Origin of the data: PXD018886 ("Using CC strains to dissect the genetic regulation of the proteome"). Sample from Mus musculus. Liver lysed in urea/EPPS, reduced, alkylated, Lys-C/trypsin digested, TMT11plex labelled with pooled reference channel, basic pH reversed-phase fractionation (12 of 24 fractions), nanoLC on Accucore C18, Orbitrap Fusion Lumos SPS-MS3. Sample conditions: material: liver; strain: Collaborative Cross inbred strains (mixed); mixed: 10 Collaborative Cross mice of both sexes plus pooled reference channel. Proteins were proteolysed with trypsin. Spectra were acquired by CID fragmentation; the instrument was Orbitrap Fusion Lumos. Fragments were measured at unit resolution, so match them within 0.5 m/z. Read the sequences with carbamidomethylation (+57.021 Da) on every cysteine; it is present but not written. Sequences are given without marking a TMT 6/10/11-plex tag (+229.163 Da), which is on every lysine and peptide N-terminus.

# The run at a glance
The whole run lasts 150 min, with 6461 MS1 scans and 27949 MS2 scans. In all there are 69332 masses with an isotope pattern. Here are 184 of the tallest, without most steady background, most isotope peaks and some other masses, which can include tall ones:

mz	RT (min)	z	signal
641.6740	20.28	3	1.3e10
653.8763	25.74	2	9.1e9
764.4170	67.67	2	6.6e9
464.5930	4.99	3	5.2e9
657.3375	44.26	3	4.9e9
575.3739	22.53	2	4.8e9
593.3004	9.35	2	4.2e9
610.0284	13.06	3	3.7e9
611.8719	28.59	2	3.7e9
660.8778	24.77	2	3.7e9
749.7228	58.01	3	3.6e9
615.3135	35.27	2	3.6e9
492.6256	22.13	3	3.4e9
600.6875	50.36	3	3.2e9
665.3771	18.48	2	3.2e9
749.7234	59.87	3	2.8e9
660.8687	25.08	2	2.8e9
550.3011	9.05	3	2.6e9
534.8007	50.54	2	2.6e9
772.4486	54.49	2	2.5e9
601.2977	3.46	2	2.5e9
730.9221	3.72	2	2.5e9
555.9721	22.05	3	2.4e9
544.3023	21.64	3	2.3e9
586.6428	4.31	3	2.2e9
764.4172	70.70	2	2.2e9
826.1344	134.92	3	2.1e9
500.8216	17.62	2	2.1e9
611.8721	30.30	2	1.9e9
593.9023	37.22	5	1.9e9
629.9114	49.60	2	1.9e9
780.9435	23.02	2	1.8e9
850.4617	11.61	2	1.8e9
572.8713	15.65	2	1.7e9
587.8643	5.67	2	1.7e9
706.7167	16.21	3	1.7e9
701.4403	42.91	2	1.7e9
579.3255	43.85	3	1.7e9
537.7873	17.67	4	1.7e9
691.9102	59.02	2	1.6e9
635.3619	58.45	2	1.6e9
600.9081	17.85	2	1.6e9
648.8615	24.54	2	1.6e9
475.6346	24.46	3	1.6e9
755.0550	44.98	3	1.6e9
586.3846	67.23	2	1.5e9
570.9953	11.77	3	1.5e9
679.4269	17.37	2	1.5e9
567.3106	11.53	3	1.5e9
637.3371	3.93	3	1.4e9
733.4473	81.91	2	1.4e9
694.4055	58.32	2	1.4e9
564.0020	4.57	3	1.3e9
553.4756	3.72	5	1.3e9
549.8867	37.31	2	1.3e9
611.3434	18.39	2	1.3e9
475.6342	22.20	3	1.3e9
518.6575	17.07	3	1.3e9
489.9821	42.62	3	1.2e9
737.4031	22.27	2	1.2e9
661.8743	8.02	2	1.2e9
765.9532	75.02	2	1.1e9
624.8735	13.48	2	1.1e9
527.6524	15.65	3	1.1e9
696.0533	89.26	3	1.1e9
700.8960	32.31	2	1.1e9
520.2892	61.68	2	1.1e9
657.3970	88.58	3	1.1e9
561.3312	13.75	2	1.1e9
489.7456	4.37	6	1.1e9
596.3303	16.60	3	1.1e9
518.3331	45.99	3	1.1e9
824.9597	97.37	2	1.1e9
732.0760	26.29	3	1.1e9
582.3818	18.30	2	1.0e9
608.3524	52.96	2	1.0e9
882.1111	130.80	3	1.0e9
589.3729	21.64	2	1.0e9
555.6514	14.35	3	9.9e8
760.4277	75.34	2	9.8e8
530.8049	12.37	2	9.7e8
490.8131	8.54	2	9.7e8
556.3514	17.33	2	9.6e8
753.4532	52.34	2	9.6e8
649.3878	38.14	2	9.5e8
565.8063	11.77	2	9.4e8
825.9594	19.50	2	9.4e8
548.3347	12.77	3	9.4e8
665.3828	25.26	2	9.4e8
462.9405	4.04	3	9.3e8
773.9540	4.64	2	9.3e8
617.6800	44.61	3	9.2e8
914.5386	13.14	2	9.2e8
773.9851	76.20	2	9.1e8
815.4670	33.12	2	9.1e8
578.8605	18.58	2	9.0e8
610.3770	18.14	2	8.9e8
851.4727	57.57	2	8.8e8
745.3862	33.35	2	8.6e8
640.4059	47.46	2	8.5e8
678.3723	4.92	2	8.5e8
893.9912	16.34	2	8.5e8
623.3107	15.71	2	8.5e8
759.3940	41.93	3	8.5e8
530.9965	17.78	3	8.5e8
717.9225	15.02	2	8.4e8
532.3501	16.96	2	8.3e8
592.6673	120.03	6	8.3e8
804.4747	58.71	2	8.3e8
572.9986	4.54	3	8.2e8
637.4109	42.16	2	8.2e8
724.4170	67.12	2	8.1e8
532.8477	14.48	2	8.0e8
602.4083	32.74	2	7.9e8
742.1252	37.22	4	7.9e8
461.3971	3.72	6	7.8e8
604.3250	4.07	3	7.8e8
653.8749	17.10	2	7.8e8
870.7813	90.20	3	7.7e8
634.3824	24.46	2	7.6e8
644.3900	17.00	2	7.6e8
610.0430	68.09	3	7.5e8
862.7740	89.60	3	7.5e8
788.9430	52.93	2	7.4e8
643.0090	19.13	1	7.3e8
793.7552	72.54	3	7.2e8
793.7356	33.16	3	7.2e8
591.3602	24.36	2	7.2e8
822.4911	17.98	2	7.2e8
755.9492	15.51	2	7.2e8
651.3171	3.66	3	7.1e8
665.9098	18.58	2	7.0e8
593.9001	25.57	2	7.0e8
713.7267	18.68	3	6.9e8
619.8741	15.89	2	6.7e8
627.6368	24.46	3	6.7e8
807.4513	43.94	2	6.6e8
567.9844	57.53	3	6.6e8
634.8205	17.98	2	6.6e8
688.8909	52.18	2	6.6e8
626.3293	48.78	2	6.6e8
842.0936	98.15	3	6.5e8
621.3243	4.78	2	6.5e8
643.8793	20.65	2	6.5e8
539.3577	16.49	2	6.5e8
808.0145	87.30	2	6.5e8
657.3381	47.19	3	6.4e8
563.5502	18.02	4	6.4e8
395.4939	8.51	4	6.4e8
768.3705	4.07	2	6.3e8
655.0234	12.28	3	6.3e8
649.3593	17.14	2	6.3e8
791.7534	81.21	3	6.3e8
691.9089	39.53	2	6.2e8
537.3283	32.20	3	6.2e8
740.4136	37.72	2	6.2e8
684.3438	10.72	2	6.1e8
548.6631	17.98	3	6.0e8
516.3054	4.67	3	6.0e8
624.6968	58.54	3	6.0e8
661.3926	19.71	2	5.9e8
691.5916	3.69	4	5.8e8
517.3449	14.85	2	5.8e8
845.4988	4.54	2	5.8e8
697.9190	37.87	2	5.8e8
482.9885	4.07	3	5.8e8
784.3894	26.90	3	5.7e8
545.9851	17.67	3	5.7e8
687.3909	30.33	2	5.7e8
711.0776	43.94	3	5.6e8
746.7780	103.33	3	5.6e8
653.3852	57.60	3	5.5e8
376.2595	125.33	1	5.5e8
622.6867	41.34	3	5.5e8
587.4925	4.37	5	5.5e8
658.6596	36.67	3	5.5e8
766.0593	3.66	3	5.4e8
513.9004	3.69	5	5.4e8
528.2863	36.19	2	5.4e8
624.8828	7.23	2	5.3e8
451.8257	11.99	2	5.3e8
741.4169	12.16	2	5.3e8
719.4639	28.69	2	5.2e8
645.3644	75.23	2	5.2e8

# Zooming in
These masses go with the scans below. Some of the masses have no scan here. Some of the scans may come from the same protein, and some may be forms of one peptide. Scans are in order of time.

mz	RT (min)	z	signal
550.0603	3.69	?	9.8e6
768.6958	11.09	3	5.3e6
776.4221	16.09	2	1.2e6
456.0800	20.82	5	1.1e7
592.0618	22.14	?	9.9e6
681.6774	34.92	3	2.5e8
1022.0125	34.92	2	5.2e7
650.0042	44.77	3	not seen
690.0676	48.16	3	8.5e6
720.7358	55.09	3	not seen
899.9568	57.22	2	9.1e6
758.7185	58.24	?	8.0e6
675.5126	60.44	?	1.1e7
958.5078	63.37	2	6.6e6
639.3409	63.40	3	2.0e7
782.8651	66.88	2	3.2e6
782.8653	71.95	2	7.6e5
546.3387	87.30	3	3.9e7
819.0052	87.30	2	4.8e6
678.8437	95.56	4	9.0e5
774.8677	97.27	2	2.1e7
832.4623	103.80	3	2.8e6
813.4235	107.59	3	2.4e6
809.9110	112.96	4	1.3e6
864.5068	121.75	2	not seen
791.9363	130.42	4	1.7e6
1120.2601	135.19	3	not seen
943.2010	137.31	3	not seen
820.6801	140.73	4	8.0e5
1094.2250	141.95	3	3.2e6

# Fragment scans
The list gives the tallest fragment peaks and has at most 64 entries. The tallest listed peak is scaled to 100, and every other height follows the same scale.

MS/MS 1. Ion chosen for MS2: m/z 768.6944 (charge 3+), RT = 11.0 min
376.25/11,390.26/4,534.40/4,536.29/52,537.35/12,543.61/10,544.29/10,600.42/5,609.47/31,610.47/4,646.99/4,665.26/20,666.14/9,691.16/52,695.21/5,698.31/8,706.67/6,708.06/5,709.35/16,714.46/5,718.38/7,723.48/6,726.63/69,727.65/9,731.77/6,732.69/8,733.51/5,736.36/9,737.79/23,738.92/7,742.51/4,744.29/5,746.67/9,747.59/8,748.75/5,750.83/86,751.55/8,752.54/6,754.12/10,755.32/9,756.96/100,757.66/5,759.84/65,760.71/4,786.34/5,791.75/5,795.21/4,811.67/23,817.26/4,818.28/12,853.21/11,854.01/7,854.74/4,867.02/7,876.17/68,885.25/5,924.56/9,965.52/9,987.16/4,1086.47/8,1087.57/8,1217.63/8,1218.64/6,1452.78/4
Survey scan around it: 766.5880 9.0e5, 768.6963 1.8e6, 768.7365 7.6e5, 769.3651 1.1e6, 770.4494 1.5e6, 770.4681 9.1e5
Fragment annotation:
* 376.25 = y1+
* 390.26 = b1+
* 536.29 = y2+
* 537.35 = y2+ iso1
* 543.61 = b9++
* 600.42 = b10-H2O++
* 609.47 = b10++
* 665.26 = y3+
* 666.14 = y3+ iso1
* 691.16 = b11++
* 726.63 = b12++
* 744.29 = b5+
* 811.67 = b14-H2O++
* 853.21 = y5+
* 876.17 = b15-H2O++
* 924.56 = y6+
* 1086.47 = b9+
* 1217.63 = b10+
Top candidate: CPEGAGDAVMYASTECK
Confidence: 99%

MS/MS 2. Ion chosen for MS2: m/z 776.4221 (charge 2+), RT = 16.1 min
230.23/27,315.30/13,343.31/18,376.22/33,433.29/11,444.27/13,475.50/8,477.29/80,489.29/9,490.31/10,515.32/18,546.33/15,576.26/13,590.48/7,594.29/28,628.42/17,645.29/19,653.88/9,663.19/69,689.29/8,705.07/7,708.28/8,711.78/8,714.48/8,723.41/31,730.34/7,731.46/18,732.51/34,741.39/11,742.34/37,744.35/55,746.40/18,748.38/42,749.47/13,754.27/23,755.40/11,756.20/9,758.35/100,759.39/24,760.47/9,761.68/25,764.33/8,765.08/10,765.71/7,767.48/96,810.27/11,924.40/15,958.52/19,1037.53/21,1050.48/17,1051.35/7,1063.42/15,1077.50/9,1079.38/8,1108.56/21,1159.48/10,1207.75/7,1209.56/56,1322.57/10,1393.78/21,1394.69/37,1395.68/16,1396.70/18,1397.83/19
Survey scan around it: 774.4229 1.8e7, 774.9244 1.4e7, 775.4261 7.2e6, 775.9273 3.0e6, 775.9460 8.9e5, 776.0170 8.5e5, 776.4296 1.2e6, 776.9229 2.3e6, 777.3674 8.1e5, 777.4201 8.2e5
Fragment annotation:
* 315.30 = a1+
* 343.31 = b1+
* 376.22 = y3-NH3+
* 444.27 = b2+
* 489.29 = y4-H2O+
* 490.31 = y4-NH3+
* 515.32 = b3+
* 576.26 = y5-H2O+
* 594.29 = y5+
* 628.42 = b4+
* 714.48 = a5+
* 723.41 = y6+
* 742.34 = b5+
* 767.48 = precursor-H2O++
* 810.27 = y7+
* 924.40 = y8+
* 958.52 = b7+
* 1037.53 = y9+
* 1108.56 = y10+
* 1159.48 = b9+
* 1209.56 = y11+
Top candidate: ITALNSESNFAR
Confidence: 99%

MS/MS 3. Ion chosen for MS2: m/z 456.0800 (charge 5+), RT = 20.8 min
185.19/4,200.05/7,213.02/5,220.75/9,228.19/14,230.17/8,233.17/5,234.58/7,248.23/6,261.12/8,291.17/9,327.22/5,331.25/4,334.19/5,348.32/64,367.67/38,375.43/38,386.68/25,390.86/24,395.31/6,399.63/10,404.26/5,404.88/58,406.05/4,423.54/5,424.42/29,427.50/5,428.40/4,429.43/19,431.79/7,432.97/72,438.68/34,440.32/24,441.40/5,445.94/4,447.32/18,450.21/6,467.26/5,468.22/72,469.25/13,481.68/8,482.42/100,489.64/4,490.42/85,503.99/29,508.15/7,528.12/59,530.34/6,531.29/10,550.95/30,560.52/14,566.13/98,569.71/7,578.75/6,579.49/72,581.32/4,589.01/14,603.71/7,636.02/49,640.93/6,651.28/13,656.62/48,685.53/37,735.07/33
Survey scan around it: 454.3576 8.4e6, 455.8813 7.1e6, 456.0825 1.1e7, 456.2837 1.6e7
Fragment annotation:
* 220.75 = b2++
* 399.63 = b3++
* 438.68 = b8+++
* 440.32 = b2+
* 441.40 = b2+ iso1
* 482.42 = y8++
* 560.52 = y9++
* 579.49 = b7++
Top candidate: LPKGVGFRVGGETGSK
Confidence: 90%

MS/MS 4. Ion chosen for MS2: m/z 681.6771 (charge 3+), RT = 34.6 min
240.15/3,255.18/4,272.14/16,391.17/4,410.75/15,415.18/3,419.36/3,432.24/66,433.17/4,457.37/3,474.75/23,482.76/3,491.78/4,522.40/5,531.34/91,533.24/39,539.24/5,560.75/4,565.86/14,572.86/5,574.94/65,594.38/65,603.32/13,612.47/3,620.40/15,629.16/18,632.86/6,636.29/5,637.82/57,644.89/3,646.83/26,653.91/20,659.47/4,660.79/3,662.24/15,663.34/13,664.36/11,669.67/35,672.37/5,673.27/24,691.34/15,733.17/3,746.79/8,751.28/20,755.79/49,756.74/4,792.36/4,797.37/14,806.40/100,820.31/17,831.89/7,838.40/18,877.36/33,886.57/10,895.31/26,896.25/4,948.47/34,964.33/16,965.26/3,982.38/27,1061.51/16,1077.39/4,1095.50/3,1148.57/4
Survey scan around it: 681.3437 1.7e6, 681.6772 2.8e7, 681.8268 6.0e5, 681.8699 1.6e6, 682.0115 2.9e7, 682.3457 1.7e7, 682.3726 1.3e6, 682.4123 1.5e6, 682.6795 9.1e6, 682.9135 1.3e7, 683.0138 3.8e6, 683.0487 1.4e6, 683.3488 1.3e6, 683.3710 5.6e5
Fragment annotation:
* 255.18 = y2-NH3+
* 272.14 = y2+
* 410.75 = b5++ or y7-H2O++
* 415.18 = y3-NH3+
* 432.24 = y3+
* 433.17 = y3+ iso1
* 457.37 = b2+
* 474.75 = b6++
* 482.76 = y9-H2O++
* 491.78 = y9++
* 531.34 = b7++
* 533.24 = y4+
* 539.24 = y10-H2O++
* 565.86 = b8-H2O++
* 574.94 = b8++
* 594.38 = b9-H2O++
* 603.32 = b9++ or b3-NH3+
* 612.47 = y11++
* 620.40 = b3+
* 637.82 = b10-H2O++
* 646.83 = b10++
* 662.24 = y5-H2O+
* 673.27 = b11-H2O++ or b4-H2O+
* 691.34 = b4+
* 751.28 = y6+
* 755.79 = b12++
* 792.36 = a5+
* 797.37 = b13-H2O++
* 806.40 = b13++
* 820.31 = b5+ or y7-H2O+
* 838.40 = y7+
* 877.36 = b14-H2O++
* 886.57 = b14++
* 895.31 = y8+
* 896.25 = y8+ iso1
* 948.47 = b6+
* 982.38 = y9+
* 1061.51 = b7+
* 1095.50 = y10+
* 1148.57 = b8+
Top candidate: NLYAEQLSGSAFTCPR
Confidence: 99%

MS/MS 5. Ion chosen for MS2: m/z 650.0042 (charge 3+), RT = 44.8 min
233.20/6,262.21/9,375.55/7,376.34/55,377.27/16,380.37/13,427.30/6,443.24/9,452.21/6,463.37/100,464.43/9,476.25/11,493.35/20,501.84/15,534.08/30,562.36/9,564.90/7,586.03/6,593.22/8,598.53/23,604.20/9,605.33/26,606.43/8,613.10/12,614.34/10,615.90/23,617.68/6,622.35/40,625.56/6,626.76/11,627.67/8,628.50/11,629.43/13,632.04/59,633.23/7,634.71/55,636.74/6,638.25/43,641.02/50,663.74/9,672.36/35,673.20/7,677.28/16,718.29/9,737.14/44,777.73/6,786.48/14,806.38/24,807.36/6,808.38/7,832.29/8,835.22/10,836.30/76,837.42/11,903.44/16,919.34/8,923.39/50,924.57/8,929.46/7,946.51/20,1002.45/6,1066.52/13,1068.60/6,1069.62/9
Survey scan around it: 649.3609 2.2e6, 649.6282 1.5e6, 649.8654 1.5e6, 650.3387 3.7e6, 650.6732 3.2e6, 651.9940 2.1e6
Fragment annotation:
* 262.21 = y2+
* 377.27 = y3+
* 476.25 = y4+
* 501.84 = b7++
* 598.53 = b4+
* 605.33 = y5+
* 606.43 = y5+ iso1
* 615.90 = b9++
* 672.36 = b10++
* 718.29 = y6+
* 737.14 = b11++
* 786.48 = b12++
* 903.44 = b6+
* 929.46 = y8-NH3+
* 946.51 = y8+
* 1002.45 = b7+
Top candidate: SPAISW[+31.9898]VNNLEVDSR
Confidence: 40%

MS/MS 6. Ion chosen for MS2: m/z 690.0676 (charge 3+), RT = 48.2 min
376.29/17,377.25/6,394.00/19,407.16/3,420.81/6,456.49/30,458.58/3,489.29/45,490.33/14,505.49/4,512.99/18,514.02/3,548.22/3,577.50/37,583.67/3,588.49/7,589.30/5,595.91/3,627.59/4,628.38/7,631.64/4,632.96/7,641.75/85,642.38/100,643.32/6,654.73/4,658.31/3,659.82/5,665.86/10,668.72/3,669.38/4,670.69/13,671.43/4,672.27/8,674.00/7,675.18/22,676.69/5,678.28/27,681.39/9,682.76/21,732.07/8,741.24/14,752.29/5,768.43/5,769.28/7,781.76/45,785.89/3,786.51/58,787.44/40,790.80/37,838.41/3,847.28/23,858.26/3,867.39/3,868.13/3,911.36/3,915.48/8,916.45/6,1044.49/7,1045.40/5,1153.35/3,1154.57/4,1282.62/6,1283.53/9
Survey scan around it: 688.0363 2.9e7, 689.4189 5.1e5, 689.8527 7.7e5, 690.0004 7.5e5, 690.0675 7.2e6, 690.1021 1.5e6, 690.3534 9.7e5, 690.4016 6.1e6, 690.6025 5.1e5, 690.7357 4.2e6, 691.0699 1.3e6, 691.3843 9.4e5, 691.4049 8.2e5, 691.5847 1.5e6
Fragment annotation:
* 376.29 = y1+
* 377.25 = y1+ iso1
* 394.00 = y5++
* 420.81 = b5++
* 456.49 = b6++
* 489.29 = y2+
* 490.33 = y2+ iso1
* 512.99 = b7++
* 577.50 = b8++
* 588.49 = y3+
* 641.75 = b9++
* 681.39 = b10-H2O++
* 732.07 = b11-H2O++
* 741.24 = b11++
* 768.43 = y5-H2O+
* 786.51 = y5+
* 790.80 = b12++
* 847.28 = b13++
* 911.36 = b6+
* 915.48 = y6+
* 1044.49 = y7+
* 1045.40 = y7+ iso1
* 1282.62 = b9+
Top candidate: CLHSLALEEPTVIK
Confidence: 98%

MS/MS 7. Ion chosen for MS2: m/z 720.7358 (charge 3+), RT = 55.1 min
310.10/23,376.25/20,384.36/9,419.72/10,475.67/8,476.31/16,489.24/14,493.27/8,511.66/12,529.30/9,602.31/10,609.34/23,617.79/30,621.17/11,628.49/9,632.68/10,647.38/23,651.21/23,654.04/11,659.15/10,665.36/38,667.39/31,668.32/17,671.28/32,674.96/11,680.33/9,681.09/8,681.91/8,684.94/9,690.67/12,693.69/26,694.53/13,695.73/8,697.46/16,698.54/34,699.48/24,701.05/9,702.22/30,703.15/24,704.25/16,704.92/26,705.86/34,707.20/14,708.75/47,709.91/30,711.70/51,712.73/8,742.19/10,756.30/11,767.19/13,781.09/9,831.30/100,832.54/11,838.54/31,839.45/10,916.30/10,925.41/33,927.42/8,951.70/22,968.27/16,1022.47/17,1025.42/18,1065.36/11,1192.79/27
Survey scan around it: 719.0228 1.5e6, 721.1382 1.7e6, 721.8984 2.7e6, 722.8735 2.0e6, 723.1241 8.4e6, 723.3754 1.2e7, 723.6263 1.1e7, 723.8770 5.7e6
Fragment annotation:
* 621.17 = y6+
* 665.36 = b12++
* 697.46 = y14++
* 831.30 = y8+
* 838.54 = b7+
* 839.45 = b7+ iso1
* 951.70 = b8+
* 1022.47 = b9+
* 1025.42 = y10+
* 1192.79 = b11+
Top candidate: VNPLGGAIALGHPLGCTGAR
Confidence: 90%

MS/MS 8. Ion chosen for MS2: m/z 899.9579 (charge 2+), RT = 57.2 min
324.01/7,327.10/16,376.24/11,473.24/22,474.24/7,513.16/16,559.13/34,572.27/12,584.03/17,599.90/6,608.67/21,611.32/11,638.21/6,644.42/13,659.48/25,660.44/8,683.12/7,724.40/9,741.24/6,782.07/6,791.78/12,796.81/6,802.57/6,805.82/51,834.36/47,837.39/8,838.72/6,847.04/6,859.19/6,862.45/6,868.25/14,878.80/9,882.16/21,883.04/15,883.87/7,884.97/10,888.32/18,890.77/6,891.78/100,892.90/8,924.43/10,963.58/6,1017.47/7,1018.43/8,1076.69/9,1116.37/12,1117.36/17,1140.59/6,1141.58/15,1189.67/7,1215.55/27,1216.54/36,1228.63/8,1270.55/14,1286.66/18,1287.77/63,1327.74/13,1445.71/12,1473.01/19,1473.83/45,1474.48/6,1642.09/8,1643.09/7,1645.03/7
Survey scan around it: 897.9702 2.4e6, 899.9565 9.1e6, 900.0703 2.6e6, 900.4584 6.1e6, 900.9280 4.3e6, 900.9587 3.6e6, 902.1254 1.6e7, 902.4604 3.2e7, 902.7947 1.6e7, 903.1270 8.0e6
Fragment annotation:
* 327.10 = y3+
* 473.24 = b2+
* 474.24 = b2+ iso1
* 513.16 = y4+
* 572.27 = b3+
* 584.03 = y5+
* 659.48 = b4+
* 660.44 = b4+ iso1
* 683.12 = y6+
* 805.82 = b12++
* 834.36 = b13++
* 891.78 = precursor-NH3++
* 1017.47 = b7+
* 1116.37 = b8+
* 1140.59 = y10+
* 1215.55 = b9+
* 1286.66 = b10+
Top candidate: QDVSPFNVVAWHGN
Confidence: 99%

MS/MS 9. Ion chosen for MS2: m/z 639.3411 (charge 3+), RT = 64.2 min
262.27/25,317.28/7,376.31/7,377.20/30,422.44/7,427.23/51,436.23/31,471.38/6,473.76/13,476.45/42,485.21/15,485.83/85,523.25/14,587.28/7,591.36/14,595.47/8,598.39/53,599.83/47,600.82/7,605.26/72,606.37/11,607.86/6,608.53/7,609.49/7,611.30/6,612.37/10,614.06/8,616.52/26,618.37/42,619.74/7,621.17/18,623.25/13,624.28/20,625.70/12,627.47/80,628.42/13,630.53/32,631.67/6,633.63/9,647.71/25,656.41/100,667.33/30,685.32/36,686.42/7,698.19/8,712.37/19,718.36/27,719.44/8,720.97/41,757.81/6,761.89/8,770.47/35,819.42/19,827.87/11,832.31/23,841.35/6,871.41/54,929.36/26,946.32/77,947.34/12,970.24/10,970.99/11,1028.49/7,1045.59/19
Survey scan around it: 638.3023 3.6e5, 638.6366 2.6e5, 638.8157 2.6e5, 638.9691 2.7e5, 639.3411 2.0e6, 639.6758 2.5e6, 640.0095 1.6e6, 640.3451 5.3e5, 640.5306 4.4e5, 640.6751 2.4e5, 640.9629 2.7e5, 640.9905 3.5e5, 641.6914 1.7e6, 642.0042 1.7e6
Fragment annotation:
* 262.27 = y2+
* 317.28 = b1+
* 377.20 = y3+
* 473.76 = y8++
* 476.45 = y4+
* 485.21 = b3+
* 485.83 = b7++
* 523.25 = y9++
* 587.28 = y5-H2O+
* 598.39 = b4+
* 599.83 = b9++
* 605.26 = y5+
* 606.37 = y5+ iso1
* 616.52 = y10++
* 633.63 = precursor-H2O+++
* 656.41 = b10++
* 667.33 = b5-H2O+
* 685.32 = b5+
* 686.42 = b5+ iso1
* 718.36 = y6+
* 719.44 = y6+ iso1
* 720.97 = b11++
* 770.47 = b12++
* 827.87 = b13++
* 832.31 = y7+
* 871.41 = b6+ or b14++
* 946.32 = y8+
* 947.34 = y8+ iso1
* 1028.49 = y9-NH3+
* 1045.59 = y9+
Top candidate: SPAISWVNNLEVDSR
Confidence: 99%

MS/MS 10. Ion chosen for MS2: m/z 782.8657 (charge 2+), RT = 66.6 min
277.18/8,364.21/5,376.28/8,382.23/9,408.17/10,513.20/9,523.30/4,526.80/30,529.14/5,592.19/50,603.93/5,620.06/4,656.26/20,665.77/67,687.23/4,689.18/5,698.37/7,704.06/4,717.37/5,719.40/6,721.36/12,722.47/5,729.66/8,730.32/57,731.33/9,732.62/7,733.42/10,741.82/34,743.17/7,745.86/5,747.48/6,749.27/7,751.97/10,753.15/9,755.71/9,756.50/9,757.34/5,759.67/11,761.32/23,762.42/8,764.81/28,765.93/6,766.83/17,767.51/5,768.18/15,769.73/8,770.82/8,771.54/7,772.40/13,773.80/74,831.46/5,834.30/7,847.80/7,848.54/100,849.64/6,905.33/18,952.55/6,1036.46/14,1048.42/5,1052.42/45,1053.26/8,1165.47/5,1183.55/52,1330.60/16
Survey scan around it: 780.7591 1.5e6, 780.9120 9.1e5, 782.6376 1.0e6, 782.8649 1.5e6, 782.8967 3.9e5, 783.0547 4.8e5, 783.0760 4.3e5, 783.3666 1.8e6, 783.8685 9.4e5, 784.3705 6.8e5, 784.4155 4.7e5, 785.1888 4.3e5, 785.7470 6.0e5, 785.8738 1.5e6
Fragment annotation:
* 364.21 = y3-H2O+
* 382.23 = y3+
* 513.20 = y4+
* 687.23 = b5+
* 731.33 = y6+
* 773.80 = precursor-H2O++
* 834.30 = b6+
* 905.33 = b7+
* 1036.46 = y9+
* 1052.42 = b8+
* 1053.26 = b8+ iso1
* 1165.47 = b9-H2O+
* 1183.55 = b9+
* 1330.60 = b10+
Top candidate: IADGTM[+15.9949]AFMFES
Confidence: 99%

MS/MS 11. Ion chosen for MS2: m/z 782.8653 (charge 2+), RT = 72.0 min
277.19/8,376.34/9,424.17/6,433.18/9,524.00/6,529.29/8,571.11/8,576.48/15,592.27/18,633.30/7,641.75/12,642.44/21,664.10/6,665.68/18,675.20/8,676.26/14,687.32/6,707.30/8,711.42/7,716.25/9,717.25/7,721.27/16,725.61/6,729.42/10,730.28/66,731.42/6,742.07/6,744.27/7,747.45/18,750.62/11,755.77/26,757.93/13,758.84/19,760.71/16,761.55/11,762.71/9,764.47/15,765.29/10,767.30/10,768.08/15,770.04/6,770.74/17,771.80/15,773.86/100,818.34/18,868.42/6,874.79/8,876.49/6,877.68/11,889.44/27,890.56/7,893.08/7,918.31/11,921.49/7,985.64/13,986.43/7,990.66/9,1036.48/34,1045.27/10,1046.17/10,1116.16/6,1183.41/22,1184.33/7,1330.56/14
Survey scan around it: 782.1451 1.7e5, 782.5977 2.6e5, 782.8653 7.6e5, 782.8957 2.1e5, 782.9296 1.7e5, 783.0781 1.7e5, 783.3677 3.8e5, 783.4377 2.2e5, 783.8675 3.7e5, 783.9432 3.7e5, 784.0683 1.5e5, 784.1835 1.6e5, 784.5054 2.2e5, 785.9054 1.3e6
The same precursor as scan 10, but 5 min later. A modification may sit on another residue here, which would move the fragments between the two sites. Shared peaks include scan 10's b5+, b9+ and b10+.
Fragment annotation:
* 529.29 = b3+
* 676.26 = y5+
* 687.32 = b5+
* 773.86 = precursor-H2O++
* 818.34 = b6+
* 889.44 = b7+
* 890.56 = b7+ iso1
* 1036.48 = b8+ or y9+
* 1183.41 = b9+
* 1184.33 = b9+ iso1
* 1330.56 = b10+
Top candidate: IADGTMAFM[+15.9949]FES
Confidence: 98%

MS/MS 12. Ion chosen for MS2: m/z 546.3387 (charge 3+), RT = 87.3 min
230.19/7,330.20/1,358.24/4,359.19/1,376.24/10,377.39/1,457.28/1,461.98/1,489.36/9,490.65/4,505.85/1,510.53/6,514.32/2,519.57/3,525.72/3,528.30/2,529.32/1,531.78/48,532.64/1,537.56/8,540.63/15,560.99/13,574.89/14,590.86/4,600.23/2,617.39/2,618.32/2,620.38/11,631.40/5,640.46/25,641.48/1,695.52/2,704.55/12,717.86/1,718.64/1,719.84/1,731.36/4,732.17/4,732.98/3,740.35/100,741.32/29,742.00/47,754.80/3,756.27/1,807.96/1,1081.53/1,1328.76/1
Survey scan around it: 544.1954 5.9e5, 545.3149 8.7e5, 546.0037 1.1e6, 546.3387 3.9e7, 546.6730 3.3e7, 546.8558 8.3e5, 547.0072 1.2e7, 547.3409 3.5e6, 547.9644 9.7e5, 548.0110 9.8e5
Fragment annotation:
* 376.24 = y1+
* 377.39 = y1+ iso1
* 457.28 = b2+
* 489.36 = y2+
* 540.63 = precursor-H2O+++
* 574.89 = b8++
* 590.86 = y8++
* 640.46 = y3+ or y9++
Top candidate: QVVTLLNELK + a sodium ion in place of a proton (+21.982 Da) (site open)
Confidence: 90%

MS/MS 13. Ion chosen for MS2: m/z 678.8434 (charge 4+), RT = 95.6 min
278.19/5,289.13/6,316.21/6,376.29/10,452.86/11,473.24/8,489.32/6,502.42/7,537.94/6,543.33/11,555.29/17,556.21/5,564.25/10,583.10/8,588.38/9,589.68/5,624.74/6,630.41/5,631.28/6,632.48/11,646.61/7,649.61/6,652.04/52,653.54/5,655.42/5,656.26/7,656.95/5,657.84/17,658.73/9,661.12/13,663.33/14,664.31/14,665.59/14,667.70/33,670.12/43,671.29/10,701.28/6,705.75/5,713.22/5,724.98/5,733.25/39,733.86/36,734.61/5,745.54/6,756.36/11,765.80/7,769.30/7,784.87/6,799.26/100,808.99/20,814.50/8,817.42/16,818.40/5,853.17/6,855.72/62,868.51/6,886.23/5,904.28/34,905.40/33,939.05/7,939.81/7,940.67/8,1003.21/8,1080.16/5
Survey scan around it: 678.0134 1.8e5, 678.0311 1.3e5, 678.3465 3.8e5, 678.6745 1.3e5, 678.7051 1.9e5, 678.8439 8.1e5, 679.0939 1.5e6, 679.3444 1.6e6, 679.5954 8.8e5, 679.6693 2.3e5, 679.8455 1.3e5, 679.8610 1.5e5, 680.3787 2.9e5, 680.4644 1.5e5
Fragment annotation:
* 278.19 = y4++
* 289.13 = y2+
* 452.86 = y7++
* 473.24 = b4++
* 555.29 = y4+
* 556.21 = y4+ iso1
* 652.04 = b7++
* 670.12 = y5+
* 671.29 = y5+ iso1
* 705.75 = y11++
* 733.25 = b8++
* 745.54 = a2+
* 756.36 = b2-NH3+
* 799.26 = b9++
* 808.99 = b16+++
* 817.42 = y6+
* 818.40 = y6+ iso1
* 855.72 = b10++
* 904.28 = y7+
* 1003.21 = y8+
Top candidate: KWGDEVEYMLVSFDHENR
Confidence: 99%

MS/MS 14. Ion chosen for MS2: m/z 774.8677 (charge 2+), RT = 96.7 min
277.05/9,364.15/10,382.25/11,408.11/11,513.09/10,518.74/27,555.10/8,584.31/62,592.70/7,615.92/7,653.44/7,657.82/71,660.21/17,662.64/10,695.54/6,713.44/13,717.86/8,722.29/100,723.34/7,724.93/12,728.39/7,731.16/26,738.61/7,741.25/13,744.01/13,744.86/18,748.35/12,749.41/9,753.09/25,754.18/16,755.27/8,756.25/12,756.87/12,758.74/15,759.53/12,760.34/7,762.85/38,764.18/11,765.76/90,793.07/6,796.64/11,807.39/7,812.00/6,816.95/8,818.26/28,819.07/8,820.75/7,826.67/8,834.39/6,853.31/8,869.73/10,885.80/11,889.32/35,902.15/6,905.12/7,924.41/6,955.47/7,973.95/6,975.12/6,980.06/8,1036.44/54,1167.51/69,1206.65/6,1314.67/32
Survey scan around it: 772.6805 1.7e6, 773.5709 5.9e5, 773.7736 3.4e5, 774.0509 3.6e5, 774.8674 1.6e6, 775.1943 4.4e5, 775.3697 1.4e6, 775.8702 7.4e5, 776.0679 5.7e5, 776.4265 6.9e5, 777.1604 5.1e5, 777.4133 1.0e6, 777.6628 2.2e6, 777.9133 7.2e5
Against scan 11, this peptide measures about 16.00 Da lighter. Recurring here: scan 11's b6+ and b7+. Moved by the same mass: that scan's b9+ to 1167.51, b10+ to 1314.67, y5+ to 660.21.
Fragment annotation:
* 364.15 = y3-H2O+
* 382.25 = y3+
* 513.09 = y4+
* 660.21 = y5+
* 731.16 = y6+
* 765.76 = precursor-H2O++
* 818.26 = b6+
* 819.07 = b6+ iso1
* 889.32 = b7+
* 1036.44 = b8+
* 1167.51 = b9+
* 1314.67 = b10+
Top candidate: IADGTMAFMFES
Confidence: 99%

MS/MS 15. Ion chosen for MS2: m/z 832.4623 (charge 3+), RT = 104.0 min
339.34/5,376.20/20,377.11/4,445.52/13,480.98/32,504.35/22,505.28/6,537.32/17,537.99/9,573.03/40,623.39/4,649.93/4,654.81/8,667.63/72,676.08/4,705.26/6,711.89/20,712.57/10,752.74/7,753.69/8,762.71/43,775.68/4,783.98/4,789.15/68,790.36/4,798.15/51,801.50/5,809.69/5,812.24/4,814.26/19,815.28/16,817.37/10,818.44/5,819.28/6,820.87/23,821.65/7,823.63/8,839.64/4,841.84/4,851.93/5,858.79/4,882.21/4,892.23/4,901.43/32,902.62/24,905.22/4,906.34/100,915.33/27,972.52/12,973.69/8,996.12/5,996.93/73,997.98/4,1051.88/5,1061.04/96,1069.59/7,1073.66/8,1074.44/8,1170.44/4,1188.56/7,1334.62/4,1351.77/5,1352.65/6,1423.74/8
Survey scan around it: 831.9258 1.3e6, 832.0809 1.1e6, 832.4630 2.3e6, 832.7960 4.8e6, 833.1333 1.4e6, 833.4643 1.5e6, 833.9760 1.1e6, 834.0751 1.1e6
Fragment annotation:
* 376.20 = y1+
* 377.11 = y1+ iso1
* 445.52 = b7++
* 480.98 = b8++
* 504.35 = y2+
* 505.28 = y2+ iso1
* 537.32 = b9++ or y7++
* 573.03 = b10++
* 705.26 = b5+
* 711.89 = b12++ or y10++
* 753.69 = b13-H2O++
* 762.71 = b13++
* 789.15 = b14-H2O++
* 798.15 = b14++
* 814.26 = y4+
* 839.64 = y13++
* 901.43 = y5+
* 902.62 = y5+ iso1
* 915.33 = b16++
* 972.52 = y6+
* 973.69 = y6+ iso1
* 996.93 = b17++
* 1061.04 = b18++
* 1073.66 = b9+
* 1188.56 = y8+
* 1334.62 = y9-NH3+
* 1351.77 = y9+
Top candidate: HAPGLIAALAYDTASFYQK
Confidence: 99%

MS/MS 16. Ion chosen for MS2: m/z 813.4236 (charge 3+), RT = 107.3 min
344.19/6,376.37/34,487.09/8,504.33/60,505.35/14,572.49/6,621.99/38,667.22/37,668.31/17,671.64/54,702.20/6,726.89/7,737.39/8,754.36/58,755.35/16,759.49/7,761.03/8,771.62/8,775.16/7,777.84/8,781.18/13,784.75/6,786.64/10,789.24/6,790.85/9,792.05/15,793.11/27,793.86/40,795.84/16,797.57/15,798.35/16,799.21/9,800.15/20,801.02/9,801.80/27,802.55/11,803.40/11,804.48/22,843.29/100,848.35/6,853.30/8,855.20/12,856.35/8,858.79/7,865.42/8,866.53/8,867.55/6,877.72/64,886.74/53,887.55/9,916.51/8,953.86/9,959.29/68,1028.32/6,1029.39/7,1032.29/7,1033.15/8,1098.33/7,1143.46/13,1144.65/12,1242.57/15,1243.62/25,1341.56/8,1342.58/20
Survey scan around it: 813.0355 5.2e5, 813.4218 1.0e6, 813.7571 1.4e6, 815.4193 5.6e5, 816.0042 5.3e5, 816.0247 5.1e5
Fragment annotation:
* 376.37 = y1+
* 504.33 = y2+
* 505.35 = y2+ iso1
* 621.99 = b8++
* 667.22 = y3+
* 668.31 = y3+ iso1
* 671.64 = b9++
* 737.39 = y4-NH3+
* 754.36 = y4+
* 755.35 = y4+ iso1
* 793.86 = b11++
* 843.29 = b12++
* 853.30 = y5+
* 865.42 = b5+
* 877.72 = b13-H2O++
* 886.74 = b13++
* 1143.46 = b7+
* 1242.57 = b8+
* 1341.56 = b9+
Top candidate: PFLDYYDVVDEVSYQK
Confidence: 99%

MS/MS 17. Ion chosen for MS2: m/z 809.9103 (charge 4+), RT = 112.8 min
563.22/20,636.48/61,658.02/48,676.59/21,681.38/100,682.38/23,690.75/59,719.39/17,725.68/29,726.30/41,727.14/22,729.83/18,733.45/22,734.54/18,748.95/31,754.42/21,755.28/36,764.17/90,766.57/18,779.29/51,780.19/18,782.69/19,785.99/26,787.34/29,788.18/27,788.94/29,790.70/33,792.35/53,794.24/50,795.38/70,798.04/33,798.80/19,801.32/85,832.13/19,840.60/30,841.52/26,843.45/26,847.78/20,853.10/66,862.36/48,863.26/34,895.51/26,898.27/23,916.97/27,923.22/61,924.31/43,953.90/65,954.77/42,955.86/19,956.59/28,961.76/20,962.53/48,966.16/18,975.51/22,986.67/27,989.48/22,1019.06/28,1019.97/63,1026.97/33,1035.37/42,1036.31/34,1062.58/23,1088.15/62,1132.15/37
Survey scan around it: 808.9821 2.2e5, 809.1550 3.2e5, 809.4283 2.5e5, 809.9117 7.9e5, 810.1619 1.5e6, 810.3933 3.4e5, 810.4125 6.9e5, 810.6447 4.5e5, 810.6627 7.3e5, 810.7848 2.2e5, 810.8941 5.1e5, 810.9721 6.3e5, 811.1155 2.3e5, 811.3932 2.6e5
Fragment annotation:
* 563.22 = b3+
* 658.02 = b10++
* 681.38 = y6+
* 682.38 = y6+ iso1
* 733.45 = b5+
* 779.29 = b12++
* 790.70 = y13++
* 840.60 = y14++
* 862.36 = b6+
* 863.26 = b6+ iso1
* 923.22 = y8+
* 924.31 = y8+ iso1
* 953.90 = b15++
* 961.76 = y16++
* 975.51 = b7+
* 1019.97 = y17++
* 1035.37 = b16++
* 1062.58 = b8+
* 1088.15 = y18++
Top candidate: AVYLGELSHDQDVVEYIMNQPNVVPR, carrying a sodium ion in place of a proton (+21.982 Da) at an undetermined site
Confidence: 90%

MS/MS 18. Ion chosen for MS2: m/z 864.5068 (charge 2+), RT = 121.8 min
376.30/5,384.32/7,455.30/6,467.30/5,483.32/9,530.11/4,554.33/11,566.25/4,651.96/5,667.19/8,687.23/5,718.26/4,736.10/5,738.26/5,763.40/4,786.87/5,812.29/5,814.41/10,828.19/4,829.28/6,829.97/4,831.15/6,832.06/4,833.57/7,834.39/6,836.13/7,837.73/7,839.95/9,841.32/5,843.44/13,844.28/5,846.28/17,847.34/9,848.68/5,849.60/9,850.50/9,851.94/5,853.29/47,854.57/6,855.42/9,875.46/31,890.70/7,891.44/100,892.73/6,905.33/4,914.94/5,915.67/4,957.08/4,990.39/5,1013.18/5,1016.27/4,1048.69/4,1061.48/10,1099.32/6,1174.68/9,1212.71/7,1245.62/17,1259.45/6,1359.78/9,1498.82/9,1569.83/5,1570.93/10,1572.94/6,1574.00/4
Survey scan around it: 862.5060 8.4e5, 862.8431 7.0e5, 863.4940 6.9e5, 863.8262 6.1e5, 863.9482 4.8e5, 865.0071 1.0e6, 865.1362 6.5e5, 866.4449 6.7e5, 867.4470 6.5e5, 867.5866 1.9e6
Fragment annotation:
* 384.32 = b2+
* 455.30 = a3+
* 483.32 = b3+
* 554.33 = b4+
* 853.29 = b7+
* 855.42 = precursor-H2O++
* 875.46 = y7+
* 1061.48 = y9+
* 1174.68 = y10+
* 1212.71 = b10+
* 1245.62 = y11+
* 1359.78 = b11+
Top candidate: PGVAIADFVIFPPR
Confidence: 99%

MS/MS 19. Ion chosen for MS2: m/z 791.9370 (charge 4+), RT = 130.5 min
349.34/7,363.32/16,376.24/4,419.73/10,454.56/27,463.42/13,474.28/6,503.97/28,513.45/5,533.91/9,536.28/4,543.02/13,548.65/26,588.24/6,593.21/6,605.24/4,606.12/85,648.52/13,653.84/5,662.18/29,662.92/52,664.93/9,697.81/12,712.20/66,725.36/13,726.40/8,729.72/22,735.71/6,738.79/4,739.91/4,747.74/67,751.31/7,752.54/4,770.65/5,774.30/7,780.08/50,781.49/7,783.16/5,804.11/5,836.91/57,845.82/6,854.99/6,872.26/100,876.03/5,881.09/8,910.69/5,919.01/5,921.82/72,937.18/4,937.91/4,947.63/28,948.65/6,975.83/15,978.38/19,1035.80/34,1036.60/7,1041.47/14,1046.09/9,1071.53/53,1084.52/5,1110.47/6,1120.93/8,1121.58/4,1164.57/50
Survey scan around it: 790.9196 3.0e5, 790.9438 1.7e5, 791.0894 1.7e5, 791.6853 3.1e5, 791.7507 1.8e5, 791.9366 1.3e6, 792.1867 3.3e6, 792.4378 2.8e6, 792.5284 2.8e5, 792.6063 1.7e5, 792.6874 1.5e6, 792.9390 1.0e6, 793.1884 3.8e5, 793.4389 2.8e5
Fragment annotation:
* 363.32 = b5++
* 419.73 = b6++
* 463.42 = b7++
* 474.28 = y7++
* 536.28 = y2+
* 543.02 = y8++
* 548.65 = b9++
* 588.24 = b4+
* 593.21 = y3+
* 606.12 = b10++
* 664.93 = y10++
* 712.20 = b12++
* 725.36 = b5+
* 726.40 = b5+ iso1
* 729.72 = y11++
* 747.74 = b13++ or y19+++
* 751.31 = y5+
* 780.08 = y12++
* 804.11 = b14++
* 836.91 = y13++
* 872.26 = y14++
* 919.01 = b16++
* 921.82 = y15++
* 947.63 = y7+
* 948.65 = y7+ iso1
* 975.83 = b17++
* 978.38 = y16++
* 1035.80 = y17++
* 1041.47 = b18++
* 1071.53 = y18++
* 1084.52 = y8+
* 1164.57 = y20++
Top candidate: LTGSHISVADLVAITELMHPVSAGCK
Confidence: 99%

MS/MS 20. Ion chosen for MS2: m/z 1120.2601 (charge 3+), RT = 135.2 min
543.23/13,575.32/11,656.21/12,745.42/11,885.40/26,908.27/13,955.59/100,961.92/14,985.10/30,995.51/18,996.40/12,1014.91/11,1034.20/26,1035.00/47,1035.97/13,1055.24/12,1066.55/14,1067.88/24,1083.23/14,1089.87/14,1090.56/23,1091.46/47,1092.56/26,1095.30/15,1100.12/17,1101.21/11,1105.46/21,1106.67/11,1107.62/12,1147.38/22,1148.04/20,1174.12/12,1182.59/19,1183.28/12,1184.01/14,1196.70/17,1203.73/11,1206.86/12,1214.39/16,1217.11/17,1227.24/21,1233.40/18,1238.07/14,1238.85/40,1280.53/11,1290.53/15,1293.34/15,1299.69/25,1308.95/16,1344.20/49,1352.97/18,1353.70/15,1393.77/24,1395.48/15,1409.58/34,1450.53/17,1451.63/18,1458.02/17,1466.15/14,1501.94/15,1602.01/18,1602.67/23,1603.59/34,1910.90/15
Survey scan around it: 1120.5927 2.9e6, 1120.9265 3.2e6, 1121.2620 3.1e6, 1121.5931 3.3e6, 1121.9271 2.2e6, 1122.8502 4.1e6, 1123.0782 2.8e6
Fragment annotation:
* 543.23 = b3+
* 575.32 = y3+
* 745.42 = y5+
* 885.40 = b6+
* 995.51 = y7+
* 996.40 = y7+ iso1
* 1034.20 = b16++
* 1035.00 = y17++
* 1066.55 = y8+
* 1090.56 = b17++
* 1147.38 = b18++
* 1182.59 = b19++
* 1217.11 = b20-H2O++
* 1238.07 = y20++
* 1290.53 = b9+
* 1450.53 = b10+
* 1451.63 = b10+ iso1
Top candidate: EAILNDEIYCPPETAVLLASYAVQAK plus a sodium ion in place of a proton (+21.982 Da), site not determined
Confidence: 40%

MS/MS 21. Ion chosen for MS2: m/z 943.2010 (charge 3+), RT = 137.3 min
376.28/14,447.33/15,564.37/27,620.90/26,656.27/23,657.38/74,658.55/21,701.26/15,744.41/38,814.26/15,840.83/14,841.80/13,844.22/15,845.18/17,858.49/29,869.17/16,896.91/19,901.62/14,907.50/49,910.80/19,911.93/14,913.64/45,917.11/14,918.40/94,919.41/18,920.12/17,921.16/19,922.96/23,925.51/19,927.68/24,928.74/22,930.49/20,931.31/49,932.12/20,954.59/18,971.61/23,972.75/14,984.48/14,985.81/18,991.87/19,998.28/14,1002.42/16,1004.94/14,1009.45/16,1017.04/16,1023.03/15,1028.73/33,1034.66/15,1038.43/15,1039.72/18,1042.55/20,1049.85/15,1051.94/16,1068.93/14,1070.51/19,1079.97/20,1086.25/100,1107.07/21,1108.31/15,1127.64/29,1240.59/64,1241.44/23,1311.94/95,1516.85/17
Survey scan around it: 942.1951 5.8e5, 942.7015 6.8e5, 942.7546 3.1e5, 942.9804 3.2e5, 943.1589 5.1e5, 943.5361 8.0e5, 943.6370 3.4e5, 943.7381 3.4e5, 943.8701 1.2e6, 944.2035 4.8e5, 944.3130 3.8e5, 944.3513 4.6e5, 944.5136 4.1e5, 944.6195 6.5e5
Fragment annotation:
* 376.28 = y1+
* 447.33 = y2+
* 656.27 = b11++
* 657.38 = y4+
* 658.55 = y4+ iso1
* 701.26 = b5+
* 744.41 = y5+
* 814.26 = b6+
* 858.49 = y6+
* 913.64 = b7+
* 920.12 = b16-H2O++
* 954.59 = y7-NH3+
* 971.61 = y7+
* 972.75 = y7+ iso1
* 985.81 = b17++
* 1028.73 = b8+
* 1042.55 = b18++
* 1070.51 = y8+
* 1086.25 = b19++
* 1127.64 = b9+
* 1240.59 = b10+
* 1241.44 = b10+ iso1
* 1311.94 = b11+
* 1516.85 = y12+
Top candidate: DDAVALVDVIAPSDFVLNSPIAK
Confidence: 99%

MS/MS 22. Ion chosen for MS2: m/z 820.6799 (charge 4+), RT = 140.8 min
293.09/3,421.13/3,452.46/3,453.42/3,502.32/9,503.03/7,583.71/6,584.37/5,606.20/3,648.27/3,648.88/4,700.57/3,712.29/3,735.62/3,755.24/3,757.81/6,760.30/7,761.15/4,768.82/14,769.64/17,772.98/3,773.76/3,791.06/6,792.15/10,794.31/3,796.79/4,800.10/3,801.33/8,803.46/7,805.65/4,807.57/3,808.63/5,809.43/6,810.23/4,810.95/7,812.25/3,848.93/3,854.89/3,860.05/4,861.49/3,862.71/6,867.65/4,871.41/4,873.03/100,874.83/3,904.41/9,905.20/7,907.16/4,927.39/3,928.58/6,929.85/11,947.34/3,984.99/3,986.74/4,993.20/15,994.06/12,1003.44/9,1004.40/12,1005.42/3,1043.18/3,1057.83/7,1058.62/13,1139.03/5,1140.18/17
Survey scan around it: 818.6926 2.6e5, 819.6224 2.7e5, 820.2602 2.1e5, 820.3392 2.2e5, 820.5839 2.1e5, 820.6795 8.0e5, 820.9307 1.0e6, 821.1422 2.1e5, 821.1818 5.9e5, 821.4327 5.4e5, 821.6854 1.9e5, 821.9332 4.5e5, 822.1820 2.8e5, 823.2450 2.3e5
Fragment annotation:
* 502.32 = b7++
* 768.82 = b11++
* 904.41 = b6+
* 993.20 = y19++
* 1003.44 = b7+
* 1139.03 = y21++
Top candidate: LTAFELVYEQIPATLITDSM[+15.9949]AAAAMAHR
Confidence: 60%
Other possibilities: LTAFELVYEQIPATLITDSMAAAAM[+15.9949]AHR [30%]
The fragments leave the site open.

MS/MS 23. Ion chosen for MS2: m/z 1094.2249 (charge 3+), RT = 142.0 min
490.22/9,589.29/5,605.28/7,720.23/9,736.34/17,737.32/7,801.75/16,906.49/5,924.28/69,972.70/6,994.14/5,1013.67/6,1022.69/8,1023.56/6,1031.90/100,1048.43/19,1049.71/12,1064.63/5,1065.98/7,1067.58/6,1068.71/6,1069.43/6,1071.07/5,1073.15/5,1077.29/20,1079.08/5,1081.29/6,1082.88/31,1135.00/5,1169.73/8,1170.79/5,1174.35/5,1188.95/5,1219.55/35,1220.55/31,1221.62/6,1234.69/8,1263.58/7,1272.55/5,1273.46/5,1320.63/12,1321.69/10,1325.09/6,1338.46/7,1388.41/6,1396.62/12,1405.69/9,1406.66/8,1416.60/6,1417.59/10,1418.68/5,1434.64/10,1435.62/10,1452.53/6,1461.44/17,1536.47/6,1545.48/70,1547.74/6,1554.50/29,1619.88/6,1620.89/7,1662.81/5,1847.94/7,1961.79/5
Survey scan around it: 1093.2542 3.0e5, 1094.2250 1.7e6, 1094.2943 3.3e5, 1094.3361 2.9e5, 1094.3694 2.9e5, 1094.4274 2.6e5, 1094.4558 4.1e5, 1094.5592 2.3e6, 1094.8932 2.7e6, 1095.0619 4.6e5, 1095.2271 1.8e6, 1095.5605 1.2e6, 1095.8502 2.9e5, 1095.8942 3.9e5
Fragment annotation:
* 490.22 = y4+
* 589.29 = y5+
* 605.28 = b3+
* 720.23 = y6+
* 736.34 = b4+
* 737.32 = b4+ iso1
* 906.49 = y7+
* 924.28 = b14++
* 1022.69 = b16-H2O++
* 1031.90 = b16++
* 1048.43 = b7+
* 1068.71 = y18++
* 1071.07 = b17-H2O++
* 1219.55 = y10+
* 1220.55 = y10+ iso1
* 1320.63 = y11+
* 1321.69 = y11+ iso1
* 1396.62 = y24++ or b22++
* 1405.69 = b10+
* 1406.66 = b10+ iso1
* 1416.60 = y12-H2O+
* 1417.59 = y12-NH3+
* 1418.68 = y12-NH3+ iso1
* 1434.64 = y12+
* 1435.62 = y12+ iso1
* 1547.74 = y13+
* 1619.88 = b12+
* 1620.89 = b12+ iso1
Top candidate: FLDMPQSPLFTLNLNTPESWMVESVR
Confidence: 99%

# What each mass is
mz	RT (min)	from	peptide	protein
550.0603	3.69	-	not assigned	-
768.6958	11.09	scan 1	CPEGAGDAVMYASTECK	Keap1
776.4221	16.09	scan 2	ITALNSESNFAR	Cs
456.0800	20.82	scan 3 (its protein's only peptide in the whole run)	LPKGVGFRVGGETGSK	Pam (rests on one peptide)
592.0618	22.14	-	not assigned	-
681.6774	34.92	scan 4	NLYAEQLSGSAFTCPR	Hgd
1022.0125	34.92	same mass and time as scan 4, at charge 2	NLYAEQLSGSAFTCPR	Hgd
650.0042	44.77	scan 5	SPAISW[+31.9898]VNNLEVDSR (only a guess)	Uggt1, if the peptide is right
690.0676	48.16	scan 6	CLHSLALEEPTVIK	Snx5
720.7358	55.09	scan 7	VNPLGGAIALGHPLGCTGAR	Acaa1a (or a close relative)
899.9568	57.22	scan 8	QDVSPFNVVAWHGN	Hgd
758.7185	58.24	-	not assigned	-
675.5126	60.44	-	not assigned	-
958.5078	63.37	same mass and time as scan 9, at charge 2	SPAISWVNNLEVDSR	Uggt1
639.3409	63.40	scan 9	SPAISWVNNLEVDSR	Uggt1
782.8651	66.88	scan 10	IADGTM[+15.9949]AFMFES	Hgd
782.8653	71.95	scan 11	IADGTMAFM[+15.9949]FES	Hgd
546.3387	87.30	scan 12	QVVTLLNELK with a sodium ion in place of a proton (+21.982 Da); the site is not settled	Acaa1a (or a close relative)
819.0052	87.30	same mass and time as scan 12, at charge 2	QVVTLLNELK with a sodium ion in place of a proton (+21.982 Da); the site is not settled	Acaa1a (or a close relative)
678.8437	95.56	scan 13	KWGDEVEYMLVSFDHENR	Gclc
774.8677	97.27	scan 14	IADGTMAFMFES	Hgd
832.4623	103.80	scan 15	HAPGLIAALAYDTASFYQK	Brox
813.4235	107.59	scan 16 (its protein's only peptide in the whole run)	PFLDYYDVVDEVSYQK	Tor1a (rests on one peptide)
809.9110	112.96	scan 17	AVYLGELSHDQDVVEYIMNQPNVVPR and a sodium ion in place of a proton (+21.982 Da), position not fixed by the fragments	Uggt1
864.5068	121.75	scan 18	PGVAIADFVIFPPR	Hgd
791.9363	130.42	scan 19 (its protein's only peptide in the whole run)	LTGSHISVADLVAITELMHPVSAGCK	Gstt3 (rests on one peptide)
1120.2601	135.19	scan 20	EAILNDEIYCPPETAVLLASYAVQAK with a sodium ion in place of a proton (+21.982 Da); the site is not settled (only a guess)	Rdx, if the peptide is right
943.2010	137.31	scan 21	DDAVALVDVIAPSDFVLNSPIAK	Acox3
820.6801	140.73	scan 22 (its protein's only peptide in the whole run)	LTAFELVYEQIPATLITDSM[+15.9949]AAAAMAHR (site uncertain)	Mri1 (rests on one peptide)
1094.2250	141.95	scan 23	FLDMPQSPLFTLNLNTPESWMVESVR	Uggt1

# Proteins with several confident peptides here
- Scans 4, 8, 10, 11, 14 and 18: 4 peptides of Homogentisate 1,2-dioxygenase (Hgd, O09173). These scans cover residues 38-53, 258-271, 308-321 and 391-402 of its 445 residues.
- Scans 7 and 12: 2 peptides of 3-ketoacyl-CoA thiolase A, peroxisomal (Acaa1a, Q921H8). These scans cover residues 366-395 of its 424 residues. Each could also come from a close relative.
- Scans 9, 17 and 23: 3 peptides of UDP-glucose:glycoprotein glucosyltransferase 1 (Uggt1, Q6P5E4). These scans cover residues 455-469, 669-694 and 1061-1086 of its 1551 residues. Scan 5 may belong here too.